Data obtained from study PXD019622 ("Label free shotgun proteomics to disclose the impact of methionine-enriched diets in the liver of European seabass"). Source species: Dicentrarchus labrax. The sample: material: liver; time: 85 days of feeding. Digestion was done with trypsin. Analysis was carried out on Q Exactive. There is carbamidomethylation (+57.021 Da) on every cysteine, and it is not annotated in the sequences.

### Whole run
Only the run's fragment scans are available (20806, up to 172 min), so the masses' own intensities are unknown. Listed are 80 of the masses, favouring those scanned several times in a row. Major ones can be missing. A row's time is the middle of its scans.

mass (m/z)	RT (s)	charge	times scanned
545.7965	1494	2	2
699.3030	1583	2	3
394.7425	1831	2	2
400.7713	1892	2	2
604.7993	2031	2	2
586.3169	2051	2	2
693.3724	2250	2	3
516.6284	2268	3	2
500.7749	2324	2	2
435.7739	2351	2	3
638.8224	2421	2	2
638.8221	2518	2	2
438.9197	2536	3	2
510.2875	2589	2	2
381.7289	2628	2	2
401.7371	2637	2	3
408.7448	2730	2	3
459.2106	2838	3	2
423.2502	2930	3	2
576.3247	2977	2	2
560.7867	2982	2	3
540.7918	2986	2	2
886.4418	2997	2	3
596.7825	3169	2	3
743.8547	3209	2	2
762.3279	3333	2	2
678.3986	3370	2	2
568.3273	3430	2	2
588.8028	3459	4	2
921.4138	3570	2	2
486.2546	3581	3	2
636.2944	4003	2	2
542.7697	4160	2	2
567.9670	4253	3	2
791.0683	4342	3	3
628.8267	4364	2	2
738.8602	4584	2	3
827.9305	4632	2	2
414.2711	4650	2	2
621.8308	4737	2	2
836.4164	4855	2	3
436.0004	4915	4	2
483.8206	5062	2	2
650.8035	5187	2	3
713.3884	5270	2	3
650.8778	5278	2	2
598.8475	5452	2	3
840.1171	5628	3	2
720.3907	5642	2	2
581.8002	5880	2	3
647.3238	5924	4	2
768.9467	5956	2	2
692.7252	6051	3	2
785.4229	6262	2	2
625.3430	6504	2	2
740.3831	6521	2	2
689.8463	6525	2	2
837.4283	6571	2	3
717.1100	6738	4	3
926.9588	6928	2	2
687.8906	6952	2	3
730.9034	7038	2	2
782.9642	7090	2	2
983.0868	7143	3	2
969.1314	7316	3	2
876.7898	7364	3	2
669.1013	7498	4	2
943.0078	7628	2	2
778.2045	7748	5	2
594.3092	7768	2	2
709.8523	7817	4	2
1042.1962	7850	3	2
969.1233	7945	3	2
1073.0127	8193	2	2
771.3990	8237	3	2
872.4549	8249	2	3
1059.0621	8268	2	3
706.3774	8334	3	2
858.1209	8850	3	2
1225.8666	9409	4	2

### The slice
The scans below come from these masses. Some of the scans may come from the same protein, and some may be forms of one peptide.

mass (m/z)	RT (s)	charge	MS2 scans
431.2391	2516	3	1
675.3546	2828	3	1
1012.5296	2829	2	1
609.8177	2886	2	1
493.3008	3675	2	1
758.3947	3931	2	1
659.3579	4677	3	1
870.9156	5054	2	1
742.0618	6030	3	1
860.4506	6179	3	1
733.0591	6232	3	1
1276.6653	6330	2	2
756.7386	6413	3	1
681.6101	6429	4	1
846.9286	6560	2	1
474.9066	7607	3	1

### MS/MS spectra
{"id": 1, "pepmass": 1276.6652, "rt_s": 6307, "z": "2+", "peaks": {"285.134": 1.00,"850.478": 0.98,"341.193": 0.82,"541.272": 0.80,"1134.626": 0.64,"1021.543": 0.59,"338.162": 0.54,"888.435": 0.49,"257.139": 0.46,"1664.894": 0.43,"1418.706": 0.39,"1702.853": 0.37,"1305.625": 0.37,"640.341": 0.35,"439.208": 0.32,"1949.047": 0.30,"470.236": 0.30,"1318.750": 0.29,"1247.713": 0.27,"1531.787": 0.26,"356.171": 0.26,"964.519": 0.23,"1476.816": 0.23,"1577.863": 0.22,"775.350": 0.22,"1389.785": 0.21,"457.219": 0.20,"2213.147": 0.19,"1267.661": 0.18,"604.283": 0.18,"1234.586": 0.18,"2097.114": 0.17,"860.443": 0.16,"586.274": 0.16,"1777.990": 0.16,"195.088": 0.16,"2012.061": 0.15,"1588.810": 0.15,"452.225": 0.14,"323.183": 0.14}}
Call: HFATFGNLSTSAAILGNPLVAEHGK
How sure: confident
Peaks accounted for:
* 195.088 = internal-HG
* 257.139 = a_2
* 285.134 = b_2
* 323.183 = y_3-18
* 338.162 = b_3-18
* 341.193 = y_3
* 356.171 = b_3
* 439.208 = b_4-18
* 452.225 = y_4-18
* 457.219 = b_4
* 470.236 = y_4
* 541.272 = y_5
* 586.274 = b_5-18
* 604.283 = b_5
* 640.341 = y_6
* 775.350 = b_7
* 850.478 = y_8
* 860.443 = a_8
* 888.435 = b_8
* 964.519 = y_9
* 1021.543 = y_10
* 1134.626 = y_11
* 1234.586 = b_12
* 1247.713 = y_12
* 1267.661 = prec-18(2+)
* 1305.625 = b_13
* 1318.750 = y_13
* 1389.785 = y_14
* 1418.706 = b_14
* 1476.816 = y_15
* 1531.787 = b_15
* 1577.863 = y_16
* 1588.810 = b_16
* 1664.894 = y_17
* 1702.853 = b_17
* 1777.990 = y_18
* 1949.047 = y_20
* 2012.061 = b_20

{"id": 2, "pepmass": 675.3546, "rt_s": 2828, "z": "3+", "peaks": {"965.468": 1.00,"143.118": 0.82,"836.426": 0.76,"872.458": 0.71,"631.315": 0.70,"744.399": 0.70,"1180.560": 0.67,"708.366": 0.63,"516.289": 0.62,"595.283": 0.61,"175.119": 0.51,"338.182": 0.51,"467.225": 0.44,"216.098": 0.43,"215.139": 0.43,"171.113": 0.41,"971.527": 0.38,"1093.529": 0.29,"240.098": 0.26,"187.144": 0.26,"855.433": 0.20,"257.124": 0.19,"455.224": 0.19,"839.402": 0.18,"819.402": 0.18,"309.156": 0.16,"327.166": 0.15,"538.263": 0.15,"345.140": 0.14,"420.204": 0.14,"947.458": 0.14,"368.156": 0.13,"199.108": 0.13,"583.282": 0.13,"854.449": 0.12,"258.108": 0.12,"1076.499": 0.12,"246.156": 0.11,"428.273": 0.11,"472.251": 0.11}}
Call: ITPTQQQQQVQLDAQAAR
How sure: fairly confident
Peaks accounted for:
* 175.119 = y_1
* 187.144 = a_2
* 215.139 = b_2
* 246.156 = y_2
* 309.156 = internal-PTQ-18
* 327.166 = internal-PTQ
* 455.224 = internal-PTQQ
* 516.289 = y_5
* 583.282 = internal-PTQQQ
* 631.315 = y_6
* 744.399 = y_7
* 854.449 = y_8-18
* 855.433 = y_8-17
* 872.458 = y_8
* 971.527 = y_9

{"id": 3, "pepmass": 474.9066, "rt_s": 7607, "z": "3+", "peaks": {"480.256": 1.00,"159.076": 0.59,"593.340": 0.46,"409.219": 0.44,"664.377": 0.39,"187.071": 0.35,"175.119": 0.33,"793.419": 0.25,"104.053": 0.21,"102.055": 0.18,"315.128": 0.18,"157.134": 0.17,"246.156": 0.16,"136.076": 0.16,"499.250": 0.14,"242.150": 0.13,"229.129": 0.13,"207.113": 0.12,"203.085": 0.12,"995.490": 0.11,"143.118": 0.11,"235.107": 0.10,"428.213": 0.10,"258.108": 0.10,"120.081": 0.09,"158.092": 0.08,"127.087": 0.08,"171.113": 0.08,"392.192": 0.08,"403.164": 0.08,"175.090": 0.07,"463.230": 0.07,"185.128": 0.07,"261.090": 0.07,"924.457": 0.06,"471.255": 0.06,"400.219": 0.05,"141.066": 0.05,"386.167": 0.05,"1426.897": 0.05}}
Call: DAAGIAMEAIAYAR
How sure: confident
Peaks accounted for:
* 102.055 = Imm-E
* 104.053 = Imm-M
* 136.076 = Imm-Y
* 143.118 = internal-GI-28
* 157.134 = internal-IA-28
* 158.092 = y_1-17
* 159.076 = a_2
* 171.113 = internal-GI
* 175.090 = internal-AM-28
* 175.119 = y_1
* 185.128 = internal-IA
* 187.071 = b_2
* 203.085 = internal-AM
* 207.113 = internal-AY-28
* 229.129 = y_2-17
* 235.107 = internal-AY
* 242.150 = internal-AGI
* 246.156 = y_2
* 258.108 = b_3
* 261.090 = internal-ME
* 315.128 = b_4
* 392.192 = y_3-17
* 400.219 = a_5
* 403.164 = internal-AMEA
* 409.219 = y_3
* 428.213 = b_5
* 463.230 = y_4-17
* 471.255 = a_6
* 480.256 = y_4
* 499.250 = b_6
* 593.340 = y_5
* 664.377 = y_6
* 793.419 = y_7
* 924.457 = y_8
* 995.490 = y_9

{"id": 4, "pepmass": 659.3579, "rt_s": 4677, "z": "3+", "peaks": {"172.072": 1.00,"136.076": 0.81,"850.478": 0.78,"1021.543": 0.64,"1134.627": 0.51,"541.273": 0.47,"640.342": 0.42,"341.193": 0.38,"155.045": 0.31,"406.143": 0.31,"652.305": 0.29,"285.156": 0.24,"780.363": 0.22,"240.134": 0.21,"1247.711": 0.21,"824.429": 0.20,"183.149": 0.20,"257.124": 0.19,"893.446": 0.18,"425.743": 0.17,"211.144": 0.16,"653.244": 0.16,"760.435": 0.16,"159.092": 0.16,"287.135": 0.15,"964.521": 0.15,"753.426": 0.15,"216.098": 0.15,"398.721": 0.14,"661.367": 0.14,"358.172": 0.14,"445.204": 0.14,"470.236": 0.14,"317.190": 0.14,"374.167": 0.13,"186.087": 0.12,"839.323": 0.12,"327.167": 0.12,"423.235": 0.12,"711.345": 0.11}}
Call: GNLSTNAAILGNPLVAEHGK
How sure: confident
Peaks accounted for:
* 155.045 = b_2-17
* 172.072 = b_2
* 183.149 = internal-PL-28
* 186.087 = internal-NA
* 211.144 = internal-PL
* 216.098 = internal-TN
* 257.124 = internal-NAA
* 285.156 = b_3
* 287.135 = internal-TNA
* 341.193 = y_3
* 358.172 = internal-TNAA
* 374.167 = internal-STNA
* 425.743 = y_8(2+)
* 470.236 = y_4
* 541.273 = y_5
* 640.342 = y_6
* 711.345 = b_8-18
* 753.426 = y_7
* 824.429 = b_9-18
* 850.478 = y_8
* 964.521 = y_9
* 1021.543 = y_10
* 1134.627 = y_11
* 1247.711 = y_12

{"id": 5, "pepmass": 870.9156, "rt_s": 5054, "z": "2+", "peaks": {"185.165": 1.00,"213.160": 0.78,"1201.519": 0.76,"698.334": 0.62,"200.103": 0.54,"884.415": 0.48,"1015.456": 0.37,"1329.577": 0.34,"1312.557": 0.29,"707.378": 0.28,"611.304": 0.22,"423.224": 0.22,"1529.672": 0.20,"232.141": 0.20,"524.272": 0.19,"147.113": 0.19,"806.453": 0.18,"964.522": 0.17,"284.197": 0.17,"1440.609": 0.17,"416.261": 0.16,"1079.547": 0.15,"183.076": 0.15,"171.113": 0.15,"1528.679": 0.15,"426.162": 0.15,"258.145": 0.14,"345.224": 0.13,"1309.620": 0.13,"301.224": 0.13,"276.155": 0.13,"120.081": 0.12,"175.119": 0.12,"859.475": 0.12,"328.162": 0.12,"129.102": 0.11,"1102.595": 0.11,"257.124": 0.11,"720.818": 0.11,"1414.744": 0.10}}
Call: VIAQQGEMWSSTFEK
How sure: confident
Peaks accounted for:
* 120.081 = Imm-F
* 129.102 = y_1-18
* 147.113 = y_1
* 185.165 = a_2
* 200.103 = internal-AQ
* 213.160 = b_2
* 257.124 = internal-QQ
* 258.145 = y_2-18
* 276.155 = y_2
* 284.197 = b_3
* 328.162 = internal-AQQ
* 423.224 = y_3
* 524.272 = y_4
* 611.304 = y_5
* 698.334 = y_6
* 884.415 = y_7
* 1015.456 = y_8
* 1201.519 = y_10
* 1312.557 = y_11-17
* 1329.577 = y_11
* 1440.609 = y_12-17
* 1528.679 = y_13
* 1529.672 = y_13 iso1

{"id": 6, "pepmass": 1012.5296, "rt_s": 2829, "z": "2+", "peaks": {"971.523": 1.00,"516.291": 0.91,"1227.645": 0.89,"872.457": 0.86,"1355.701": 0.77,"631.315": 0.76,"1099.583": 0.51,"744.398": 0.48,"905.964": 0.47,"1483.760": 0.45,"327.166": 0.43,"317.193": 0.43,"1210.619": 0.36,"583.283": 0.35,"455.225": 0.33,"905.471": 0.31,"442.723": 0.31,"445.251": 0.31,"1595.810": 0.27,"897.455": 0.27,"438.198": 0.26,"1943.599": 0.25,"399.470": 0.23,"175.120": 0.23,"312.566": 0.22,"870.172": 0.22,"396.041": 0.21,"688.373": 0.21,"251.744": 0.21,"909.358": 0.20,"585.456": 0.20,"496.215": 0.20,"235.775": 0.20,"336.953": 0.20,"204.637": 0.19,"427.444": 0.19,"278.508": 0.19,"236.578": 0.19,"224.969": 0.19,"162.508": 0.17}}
The same neutral mass as scan 2, in a different charge state and at about the same time. Recurring here: scan 2's y_1, y_5, y_6, y_7, y_8 and y_9.
Call: ITPTQQQQQVQLDAQAAR
How sure: confident
Peaks accounted for:
* 175.120 = y_1
* 317.193 = y_3
* 327.166 = internal-PTQ
* 445.251 = y_4
* 455.225 = internal-PTQQ
* 516.291 = y_5
* 583.283 = internal-PTQQQ
* 631.315 = y_6
* 744.398 = y_7
* 872.457 = y_8
* 905.471 = y_16(2+)
* 971.523 = y_9
* 1099.583 = y_10
* 1210.619 = y_11-17
* 1227.645 = y_11
* 1355.701 = y_12
* 1483.760 = y_13

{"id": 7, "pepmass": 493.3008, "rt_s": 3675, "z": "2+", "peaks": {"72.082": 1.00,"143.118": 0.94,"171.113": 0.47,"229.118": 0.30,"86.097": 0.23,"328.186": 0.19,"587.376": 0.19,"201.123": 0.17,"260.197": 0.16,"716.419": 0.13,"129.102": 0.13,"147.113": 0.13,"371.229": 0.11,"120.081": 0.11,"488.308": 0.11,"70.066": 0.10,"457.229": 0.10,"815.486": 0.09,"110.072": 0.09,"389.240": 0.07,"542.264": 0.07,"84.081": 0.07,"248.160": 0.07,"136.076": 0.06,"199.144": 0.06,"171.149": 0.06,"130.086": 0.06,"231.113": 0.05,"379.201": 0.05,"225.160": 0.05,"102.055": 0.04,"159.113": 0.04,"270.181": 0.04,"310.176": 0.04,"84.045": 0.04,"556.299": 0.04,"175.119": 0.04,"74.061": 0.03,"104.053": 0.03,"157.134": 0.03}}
Call: AVVEVVEIK
How sure: confident
Peaks accounted for:
* 72.082 = Imm-V
* 84.045 = Imm-E-18
* 84.081 = Imm-K-17
* 86.097 = Imm-L/I
* 102.055 = Imm-E
* 129.102 = y_1-18
* 130.086 = y_1-17
* 143.118 = a_2
* 147.113 = y_1
* 171.113 = b_2
* 171.149 = internal-VV-28
* 199.144 = internal-VV
* 201.123 = internal-VE-28
* 229.118 = internal-VE
* 260.197 = y_2
* 270.181 = b_3
* 310.176 = internal-VVE-18
* 328.186 = internal-VVE
* 371.229 = y_3-18
* 389.240 = y_3
* 457.229 = internal-EVVE
* 488.308 = y_4
* 587.376 = y_5
* 716.419 = y_6
* 815.486 = y_7

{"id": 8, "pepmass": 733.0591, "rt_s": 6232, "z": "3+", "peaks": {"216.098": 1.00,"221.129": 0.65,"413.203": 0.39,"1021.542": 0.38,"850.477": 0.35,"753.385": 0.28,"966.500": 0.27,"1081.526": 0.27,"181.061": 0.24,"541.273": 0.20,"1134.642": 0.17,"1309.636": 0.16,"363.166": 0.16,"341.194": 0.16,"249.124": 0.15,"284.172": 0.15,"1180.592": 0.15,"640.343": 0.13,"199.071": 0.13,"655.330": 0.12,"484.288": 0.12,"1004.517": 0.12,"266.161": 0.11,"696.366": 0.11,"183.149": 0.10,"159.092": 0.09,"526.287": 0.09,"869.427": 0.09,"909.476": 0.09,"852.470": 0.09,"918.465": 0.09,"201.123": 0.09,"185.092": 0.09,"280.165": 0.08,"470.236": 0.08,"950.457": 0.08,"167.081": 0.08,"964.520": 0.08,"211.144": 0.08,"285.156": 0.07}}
Compared with scan 1, the neutral mass is about 355.16 Da lighter. Recurring here: that scan's y_3, y_4, y_5, y_6, y_8, y_9 and y_10. Shifted by that mass: scan 1's b_5 to 249.124 (b_2 here), b_13 to 950.457 (b_10 here).
Call: TFGNLSTSAAILGNPLVAEHGK
How sure: fairly confident
Peaks accounted for:
* 221.129 = a_2
* 249.124 = b_2
* 285.156 = internal-GNL
* 341.194 = y_3
* 470.236 = y_4
* 541.273 = y_5
* 640.343 = y_6
* 850.477 = y_8
* 950.457 = b_10
* 964.520 = y_9
* 1004.517 = y_10-17
* 1021.542 = y_10

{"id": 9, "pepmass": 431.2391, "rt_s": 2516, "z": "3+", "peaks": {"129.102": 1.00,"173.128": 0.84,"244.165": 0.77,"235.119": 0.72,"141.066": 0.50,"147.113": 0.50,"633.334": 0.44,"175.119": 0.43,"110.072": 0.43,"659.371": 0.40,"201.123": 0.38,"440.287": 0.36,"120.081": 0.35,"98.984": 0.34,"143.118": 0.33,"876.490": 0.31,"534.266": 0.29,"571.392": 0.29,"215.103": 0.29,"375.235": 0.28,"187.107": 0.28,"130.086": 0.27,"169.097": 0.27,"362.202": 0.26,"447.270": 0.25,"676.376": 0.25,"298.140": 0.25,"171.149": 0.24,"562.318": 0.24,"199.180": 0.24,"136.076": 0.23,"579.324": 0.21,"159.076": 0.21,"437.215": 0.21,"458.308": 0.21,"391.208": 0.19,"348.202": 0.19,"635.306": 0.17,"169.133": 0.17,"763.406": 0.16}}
Call: ADPHLVPSITNK
How sure: fairly confident
Peaks accounted for:
* 110.072 = Imm-H
* 129.102 = y_1-18
* 130.086 = y_1-17
* 147.113 = y_1
* 159.076 = a_2
* 348.202 = internal-PHL
* 362.202 = y_3
* 447.270 = internal-PHLV
* 534.266 = b_5
* 562.318 = y_5
* 633.334 = b_6
* 659.371 = y_6

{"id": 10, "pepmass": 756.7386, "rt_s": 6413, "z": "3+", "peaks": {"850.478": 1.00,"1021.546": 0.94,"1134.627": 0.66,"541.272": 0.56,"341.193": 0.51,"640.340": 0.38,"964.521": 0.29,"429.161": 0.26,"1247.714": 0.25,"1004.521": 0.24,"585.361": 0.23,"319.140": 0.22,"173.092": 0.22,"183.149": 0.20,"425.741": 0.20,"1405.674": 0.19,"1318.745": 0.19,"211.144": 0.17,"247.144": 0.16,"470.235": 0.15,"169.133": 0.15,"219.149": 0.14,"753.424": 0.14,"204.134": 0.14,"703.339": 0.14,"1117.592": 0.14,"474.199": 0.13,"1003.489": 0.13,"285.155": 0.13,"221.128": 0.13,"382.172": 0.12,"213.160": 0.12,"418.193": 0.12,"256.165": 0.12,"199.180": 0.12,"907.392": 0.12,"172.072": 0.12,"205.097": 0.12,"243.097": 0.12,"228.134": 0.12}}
Against scan 8, the neutral mass is about 71.04 Da heavier. Recurring here: scan 8's y_3, y_4, y_5, y_6, y_8, y_9 and y_10.
Call: ATFGNLSTSAAILGNPLVAEHGK
How sure: confident
Peaks accounted for:
* 172.072 = internal-GN
* 173.092 = b_2
* 183.149 = internal-PL-28
* 204.134 = y_2
* 205.097 = internal-FG
* 211.144 = internal-PL
* 213.160 = internal-LV
* 228.134 = internal-NL
* 256.165 = internal-AAI
* 285.155 = internal-GNL
* 319.140 = internal-FGN
* 341.193 = y_3
* 425.741 = y_8(2+)
* 470.235 = y_4
* 474.199 = b_5-17
* 541.272 = y_5
* 640.340 = y_6
* 753.424 = y_7
* 850.478 = y_8
* 964.521 = y_9
* 1003.489 = b_11-18
* 1004.521 = y_10-17
* 1021.546 = y_10
* 1117.592 = y_11-17
* 1134.627 = y_11
* 1247.714 = y_12
* 1318.745 = y_13

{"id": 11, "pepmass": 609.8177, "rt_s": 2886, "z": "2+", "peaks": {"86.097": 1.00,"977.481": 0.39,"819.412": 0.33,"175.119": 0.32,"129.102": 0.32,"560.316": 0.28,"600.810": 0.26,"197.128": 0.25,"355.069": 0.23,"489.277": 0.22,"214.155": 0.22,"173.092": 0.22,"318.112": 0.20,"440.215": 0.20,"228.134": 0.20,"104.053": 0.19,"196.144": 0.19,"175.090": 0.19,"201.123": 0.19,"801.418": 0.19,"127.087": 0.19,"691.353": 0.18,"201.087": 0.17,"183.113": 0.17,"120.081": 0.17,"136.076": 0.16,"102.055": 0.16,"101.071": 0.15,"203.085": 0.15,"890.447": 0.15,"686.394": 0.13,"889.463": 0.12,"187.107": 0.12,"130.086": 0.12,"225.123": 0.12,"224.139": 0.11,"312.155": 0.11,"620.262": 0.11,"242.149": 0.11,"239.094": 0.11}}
Call: QLSAGAMAGAVSR
How sure: confident
Peaks accounted for:
* 86.097 = Imm-L/I
* 101.071 = a_1
* 104.053 = Imm-M
* 175.090 = internal-AM-28
* 175.119 = y_1
* 183.113 = internal-LS-18
* 187.107 = internal-VS
* 201.123 = internal-LS
* 203.085 = internal-AM
* 214.155 = a_2
* 224.139 = b_2-18
* 225.123 = b_2-17
* 228.134 = internal-GAV
* 242.149 = b_2
* 312.155 = b_3-17
* 440.215 = b_5-17
* 489.277 = y_5
* 560.316 = y_6
* 600.810 = prec-18(2+)
* 691.353 = y_7
* 819.412 = y_9
* 890.447 = y_10
* 977.481 = y_11

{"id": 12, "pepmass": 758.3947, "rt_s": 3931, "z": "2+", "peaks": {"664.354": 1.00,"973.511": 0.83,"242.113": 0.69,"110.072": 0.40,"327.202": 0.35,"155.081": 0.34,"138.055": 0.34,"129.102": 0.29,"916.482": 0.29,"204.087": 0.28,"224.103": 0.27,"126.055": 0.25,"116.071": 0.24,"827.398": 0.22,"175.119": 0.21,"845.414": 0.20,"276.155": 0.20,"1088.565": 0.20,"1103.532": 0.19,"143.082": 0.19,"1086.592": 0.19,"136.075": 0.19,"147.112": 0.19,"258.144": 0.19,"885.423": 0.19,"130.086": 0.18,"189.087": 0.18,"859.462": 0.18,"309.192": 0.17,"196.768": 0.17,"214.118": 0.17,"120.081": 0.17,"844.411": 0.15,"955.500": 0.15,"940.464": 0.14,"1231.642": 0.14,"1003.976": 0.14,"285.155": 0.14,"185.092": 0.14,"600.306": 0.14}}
Call: GNLKYFEFQLEK
How sure: confident
Peaks accounted for:
* 120.081 = Imm-F
* 129.102 = y_1-18
* 130.086 = y_1-17
* 136.075 = Imm-Y
* 147.112 = y_1
* 258.144 = y_2-18
* 276.155 = y_2
* 285.155 = b_3
* 664.354 = y_5
* 940.464 = y_7
* 1103.532 = y_8
* 1231.642 = y_9

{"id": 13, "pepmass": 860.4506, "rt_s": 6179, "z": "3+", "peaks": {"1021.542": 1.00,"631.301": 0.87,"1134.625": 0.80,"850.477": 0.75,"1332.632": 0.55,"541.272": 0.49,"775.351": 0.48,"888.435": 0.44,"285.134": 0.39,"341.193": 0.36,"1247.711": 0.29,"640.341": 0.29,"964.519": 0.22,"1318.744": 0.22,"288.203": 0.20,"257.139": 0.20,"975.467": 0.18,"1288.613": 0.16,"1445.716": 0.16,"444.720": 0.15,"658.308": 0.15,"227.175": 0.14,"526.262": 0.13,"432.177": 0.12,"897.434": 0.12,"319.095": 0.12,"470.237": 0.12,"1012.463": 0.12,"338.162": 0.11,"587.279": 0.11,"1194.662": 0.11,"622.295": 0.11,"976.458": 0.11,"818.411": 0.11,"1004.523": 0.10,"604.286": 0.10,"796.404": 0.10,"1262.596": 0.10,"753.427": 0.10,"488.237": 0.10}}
Against scan 4, the neutral mass is about 603.28 Da heavier. The peaks in common include scan 4's y_5, y_6, y_7, y_8, y_9, y_10, y_11 and y_12. Moved by the same mass: scan 4's b_2 to 775.351 (b_7 here), b_3 to 888.435 (b_8 here).
Call: HFATFGNLSTNAAILGNPLVAEHGK
How sure: confident
Peaks accounted for:
* 227.175 = internal-IL
* 257.139 = a_2
* 285.134 = b_2
* 338.162 = b_3-18
* 341.193 = y_3
* 444.720 = b_8(2+)
* 470.237 = y_4
* 488.237 = b_9(2+)
* 541.272 = y_5
* 604.286 = b_5
* 622.295 = b_12-18(2+)
* 631.301 = b_12(2+)
* 640.341 = y_6
* 658.308 = b_13-17(2+)
* 753.427 = y_7
* 775.351 = b_7
* 850.477 = y_8
* 888.435 = b_8
* 964.519 = y_9
* 975.467 = b_9
* 1004.523 = y_10-17
* 1021.542 = y_10
* 1134.625 = y_11
* 1247.711 = y_12
* 1318.744 = y_13
* 1332.632 = b_13
* 1445.716 = b_14

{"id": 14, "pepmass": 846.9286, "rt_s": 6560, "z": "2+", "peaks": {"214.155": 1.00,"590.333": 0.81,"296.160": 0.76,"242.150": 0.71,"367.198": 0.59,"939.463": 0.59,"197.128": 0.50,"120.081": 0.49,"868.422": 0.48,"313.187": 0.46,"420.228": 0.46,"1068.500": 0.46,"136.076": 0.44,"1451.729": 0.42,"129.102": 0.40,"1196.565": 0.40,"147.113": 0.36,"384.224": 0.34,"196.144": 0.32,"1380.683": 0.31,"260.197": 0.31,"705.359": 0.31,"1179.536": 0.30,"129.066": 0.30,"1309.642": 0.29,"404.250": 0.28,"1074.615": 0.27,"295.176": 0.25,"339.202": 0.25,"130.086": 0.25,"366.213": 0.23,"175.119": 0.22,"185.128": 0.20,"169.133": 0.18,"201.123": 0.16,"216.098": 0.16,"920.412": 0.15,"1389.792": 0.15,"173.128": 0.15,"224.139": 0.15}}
Call: QIAALQEAYDGLCIK
How sure: fairly confident
Peaks accounted for:
* 129.102 = y_1-18
* 130.086 = y_1-17
* 136.076 = Imm-Y
* 147.113 = y_1
* 185.128 = internal-IA
* 214.155 = a_2
* 224.139 = b_2-18
* 242.150 = b_2
* 260.197 = y_2
* 295.176 = b_3-18
* 296.160 = b_3-17
* 313.187 = b_3
* 366.213 = b_4-18
* 367.198 = b_4-17
* 384.224 = b_4
* 420.228 = y_3
* 590.333 = y_5
* 705.359 = y_6
* 868.422 = y_7
* 939.463 = y_8
* 1068.500 = y_9
* 1179.536 = y_10-17
* 1196.565 = y_10
* 1309.642 = y_11
* 1380.683 = y_12
* 1451.729 = y_13

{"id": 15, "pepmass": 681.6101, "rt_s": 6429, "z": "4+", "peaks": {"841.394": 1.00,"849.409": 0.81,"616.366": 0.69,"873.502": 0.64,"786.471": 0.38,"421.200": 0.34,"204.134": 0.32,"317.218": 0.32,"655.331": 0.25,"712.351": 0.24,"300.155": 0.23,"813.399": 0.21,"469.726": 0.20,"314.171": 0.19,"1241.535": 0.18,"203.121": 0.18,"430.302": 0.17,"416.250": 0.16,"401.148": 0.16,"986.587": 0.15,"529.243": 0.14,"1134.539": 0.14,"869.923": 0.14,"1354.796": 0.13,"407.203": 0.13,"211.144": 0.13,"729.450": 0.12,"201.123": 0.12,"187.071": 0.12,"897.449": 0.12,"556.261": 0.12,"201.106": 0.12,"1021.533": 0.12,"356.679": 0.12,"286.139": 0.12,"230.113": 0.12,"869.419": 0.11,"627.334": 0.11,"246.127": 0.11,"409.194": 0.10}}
Call: HRDFVGEPMGDKPVTALSGIGEILGK
How sure: confident
Peaks accounted for:
* 187.071 = internal-GE
* 201.123 = internal-VT
* 204.134 = y_2
* 286.139 = internal-VGE
* 300.155 = internal-IGE
* 317.218 = y_3
* 356.679 = b_6(2+)
* 401.148 = internal-PMGD
* 409.194 = b_3
* 421.200 = b_7(2+)
* 430.302 = y_4
* 469.726 = b_8(2+)
* 529.243 = internal-PMGDK
* 556.261 = b_4
* 616.366 = y_6
* 627.334 = a_5
* 655.331 = b_5
* 712.351 = b_6
* 729.450 = y_7
* 786.471 = y_8
* 813.399 = a_7
* 841.394 = b_7
* 869.419 = b_16(2+)
* 869.923 = b_16(2+) iso1
* 873.502 = y_9
* 986.587 = y_10
* 1241.535 = b_11
* 1354.796 = y_14

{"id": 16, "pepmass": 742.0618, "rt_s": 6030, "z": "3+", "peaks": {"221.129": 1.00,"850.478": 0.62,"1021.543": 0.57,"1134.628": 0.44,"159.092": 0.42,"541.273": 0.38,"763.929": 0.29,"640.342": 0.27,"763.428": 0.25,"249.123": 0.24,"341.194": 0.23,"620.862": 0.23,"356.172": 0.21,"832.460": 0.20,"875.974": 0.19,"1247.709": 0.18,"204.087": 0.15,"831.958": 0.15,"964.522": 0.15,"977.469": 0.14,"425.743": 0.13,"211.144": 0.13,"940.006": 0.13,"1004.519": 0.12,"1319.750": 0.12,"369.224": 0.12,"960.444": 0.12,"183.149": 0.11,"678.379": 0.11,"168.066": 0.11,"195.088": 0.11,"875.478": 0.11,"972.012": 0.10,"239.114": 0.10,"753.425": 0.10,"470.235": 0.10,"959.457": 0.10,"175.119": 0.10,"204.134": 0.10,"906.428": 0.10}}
Against scan 4, the neutral mass is about 248.11 Da heavier. Shared peaks include scan 4's y_6, y_7, y_8, y_8(2+), y_9, y_10, y_11 and y_12.
Call: TFGNLSTNAAILGNPLVAEHGK
How sure: confident
Peaks accounted for:
* 183.149 = internal-PL-28
* 195.088 = internal-HG
* 204.134 = y_2
* 211.144 = internal-PL
* 221.129 = a_2
* 249.123 = b_2
* 341.194 = y_3
* 425.743 = y_8(2+)
* 470.235 = y_4
* 541.273 = y_5
* 640.342 = y_6
* 753.425 = y_7
* 832.460 = y_8-18
* 850.478 = y_8
* 906.428 = b_9
* 959.457 = b_10-18
* 960.444 = b_10-17
* 964.522 = y_9
* 977.469 = b_10
* 1004.519 = y_10-17
* 1021.543 = y_10
* 1134.628 = y_11
* 1247.709 = y_12

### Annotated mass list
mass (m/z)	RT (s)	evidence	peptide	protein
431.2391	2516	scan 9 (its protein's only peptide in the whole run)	ADPHLVPSITNK	Cytochrome c oxidase subunit 5B, mitochondrial (A0A8C4ETI9) (rests on one peptide)
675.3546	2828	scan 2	ITPTQQQQQVQLDAQAAR	tollip
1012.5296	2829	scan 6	ITPTQQQQQVQLDAQAAR	tollip
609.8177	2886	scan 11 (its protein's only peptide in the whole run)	QLSAGAMAGAVSR	slc25a24 (rests on one peptide)
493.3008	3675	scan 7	AVVEVVEIK	stbd1
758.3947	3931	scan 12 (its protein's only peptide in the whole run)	GNLKYFEFQLEK	p4ha1b (rests on one peptide)
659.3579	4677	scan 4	GNLSTNAAILGNPLVAEHGK	a variant or close relative of hbba1
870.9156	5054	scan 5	VIAQQGEMWSSTFEK	stbd1
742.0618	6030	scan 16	TFGNLSTNAAILGNPLVAEHGK	a variant or close relative of hbba1
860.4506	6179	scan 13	HFATFGNLSTNAAILGNPLVAEHGK	a variant or close relative of hbba1
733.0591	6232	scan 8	TFGNLSTSAAILGNPLVAEHGK	hbba1
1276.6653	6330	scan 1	HFATFGNLSTSAAILGNPLVAEHGK	hbba1
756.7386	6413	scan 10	ATFGNLSTSAAILGNPLVAEHGK	hbba1
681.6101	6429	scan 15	HRDFVGEPMGDKPVTALSGIGEILGK	Barrier-to-autointegration factor-like protein (A0A8P4GFV2)
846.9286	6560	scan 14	QIAALQEAYDGLCIK	atg7
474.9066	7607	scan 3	DAAGIAMEAIAYAR	srpra

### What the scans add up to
- Scans 1, 4, 8, 10, 13 and 16: 6 peptides of Ba1 globin, like (hbba1, A0A8C4DPK7) or of its close relatives.
- Scans 5 and 7: 2 peptides of Starch-binding domain-containing protein 1 (stbd1, A0A8C4GWW7). These scans cover residues 429-443 and 906-914 of its 1136 residues.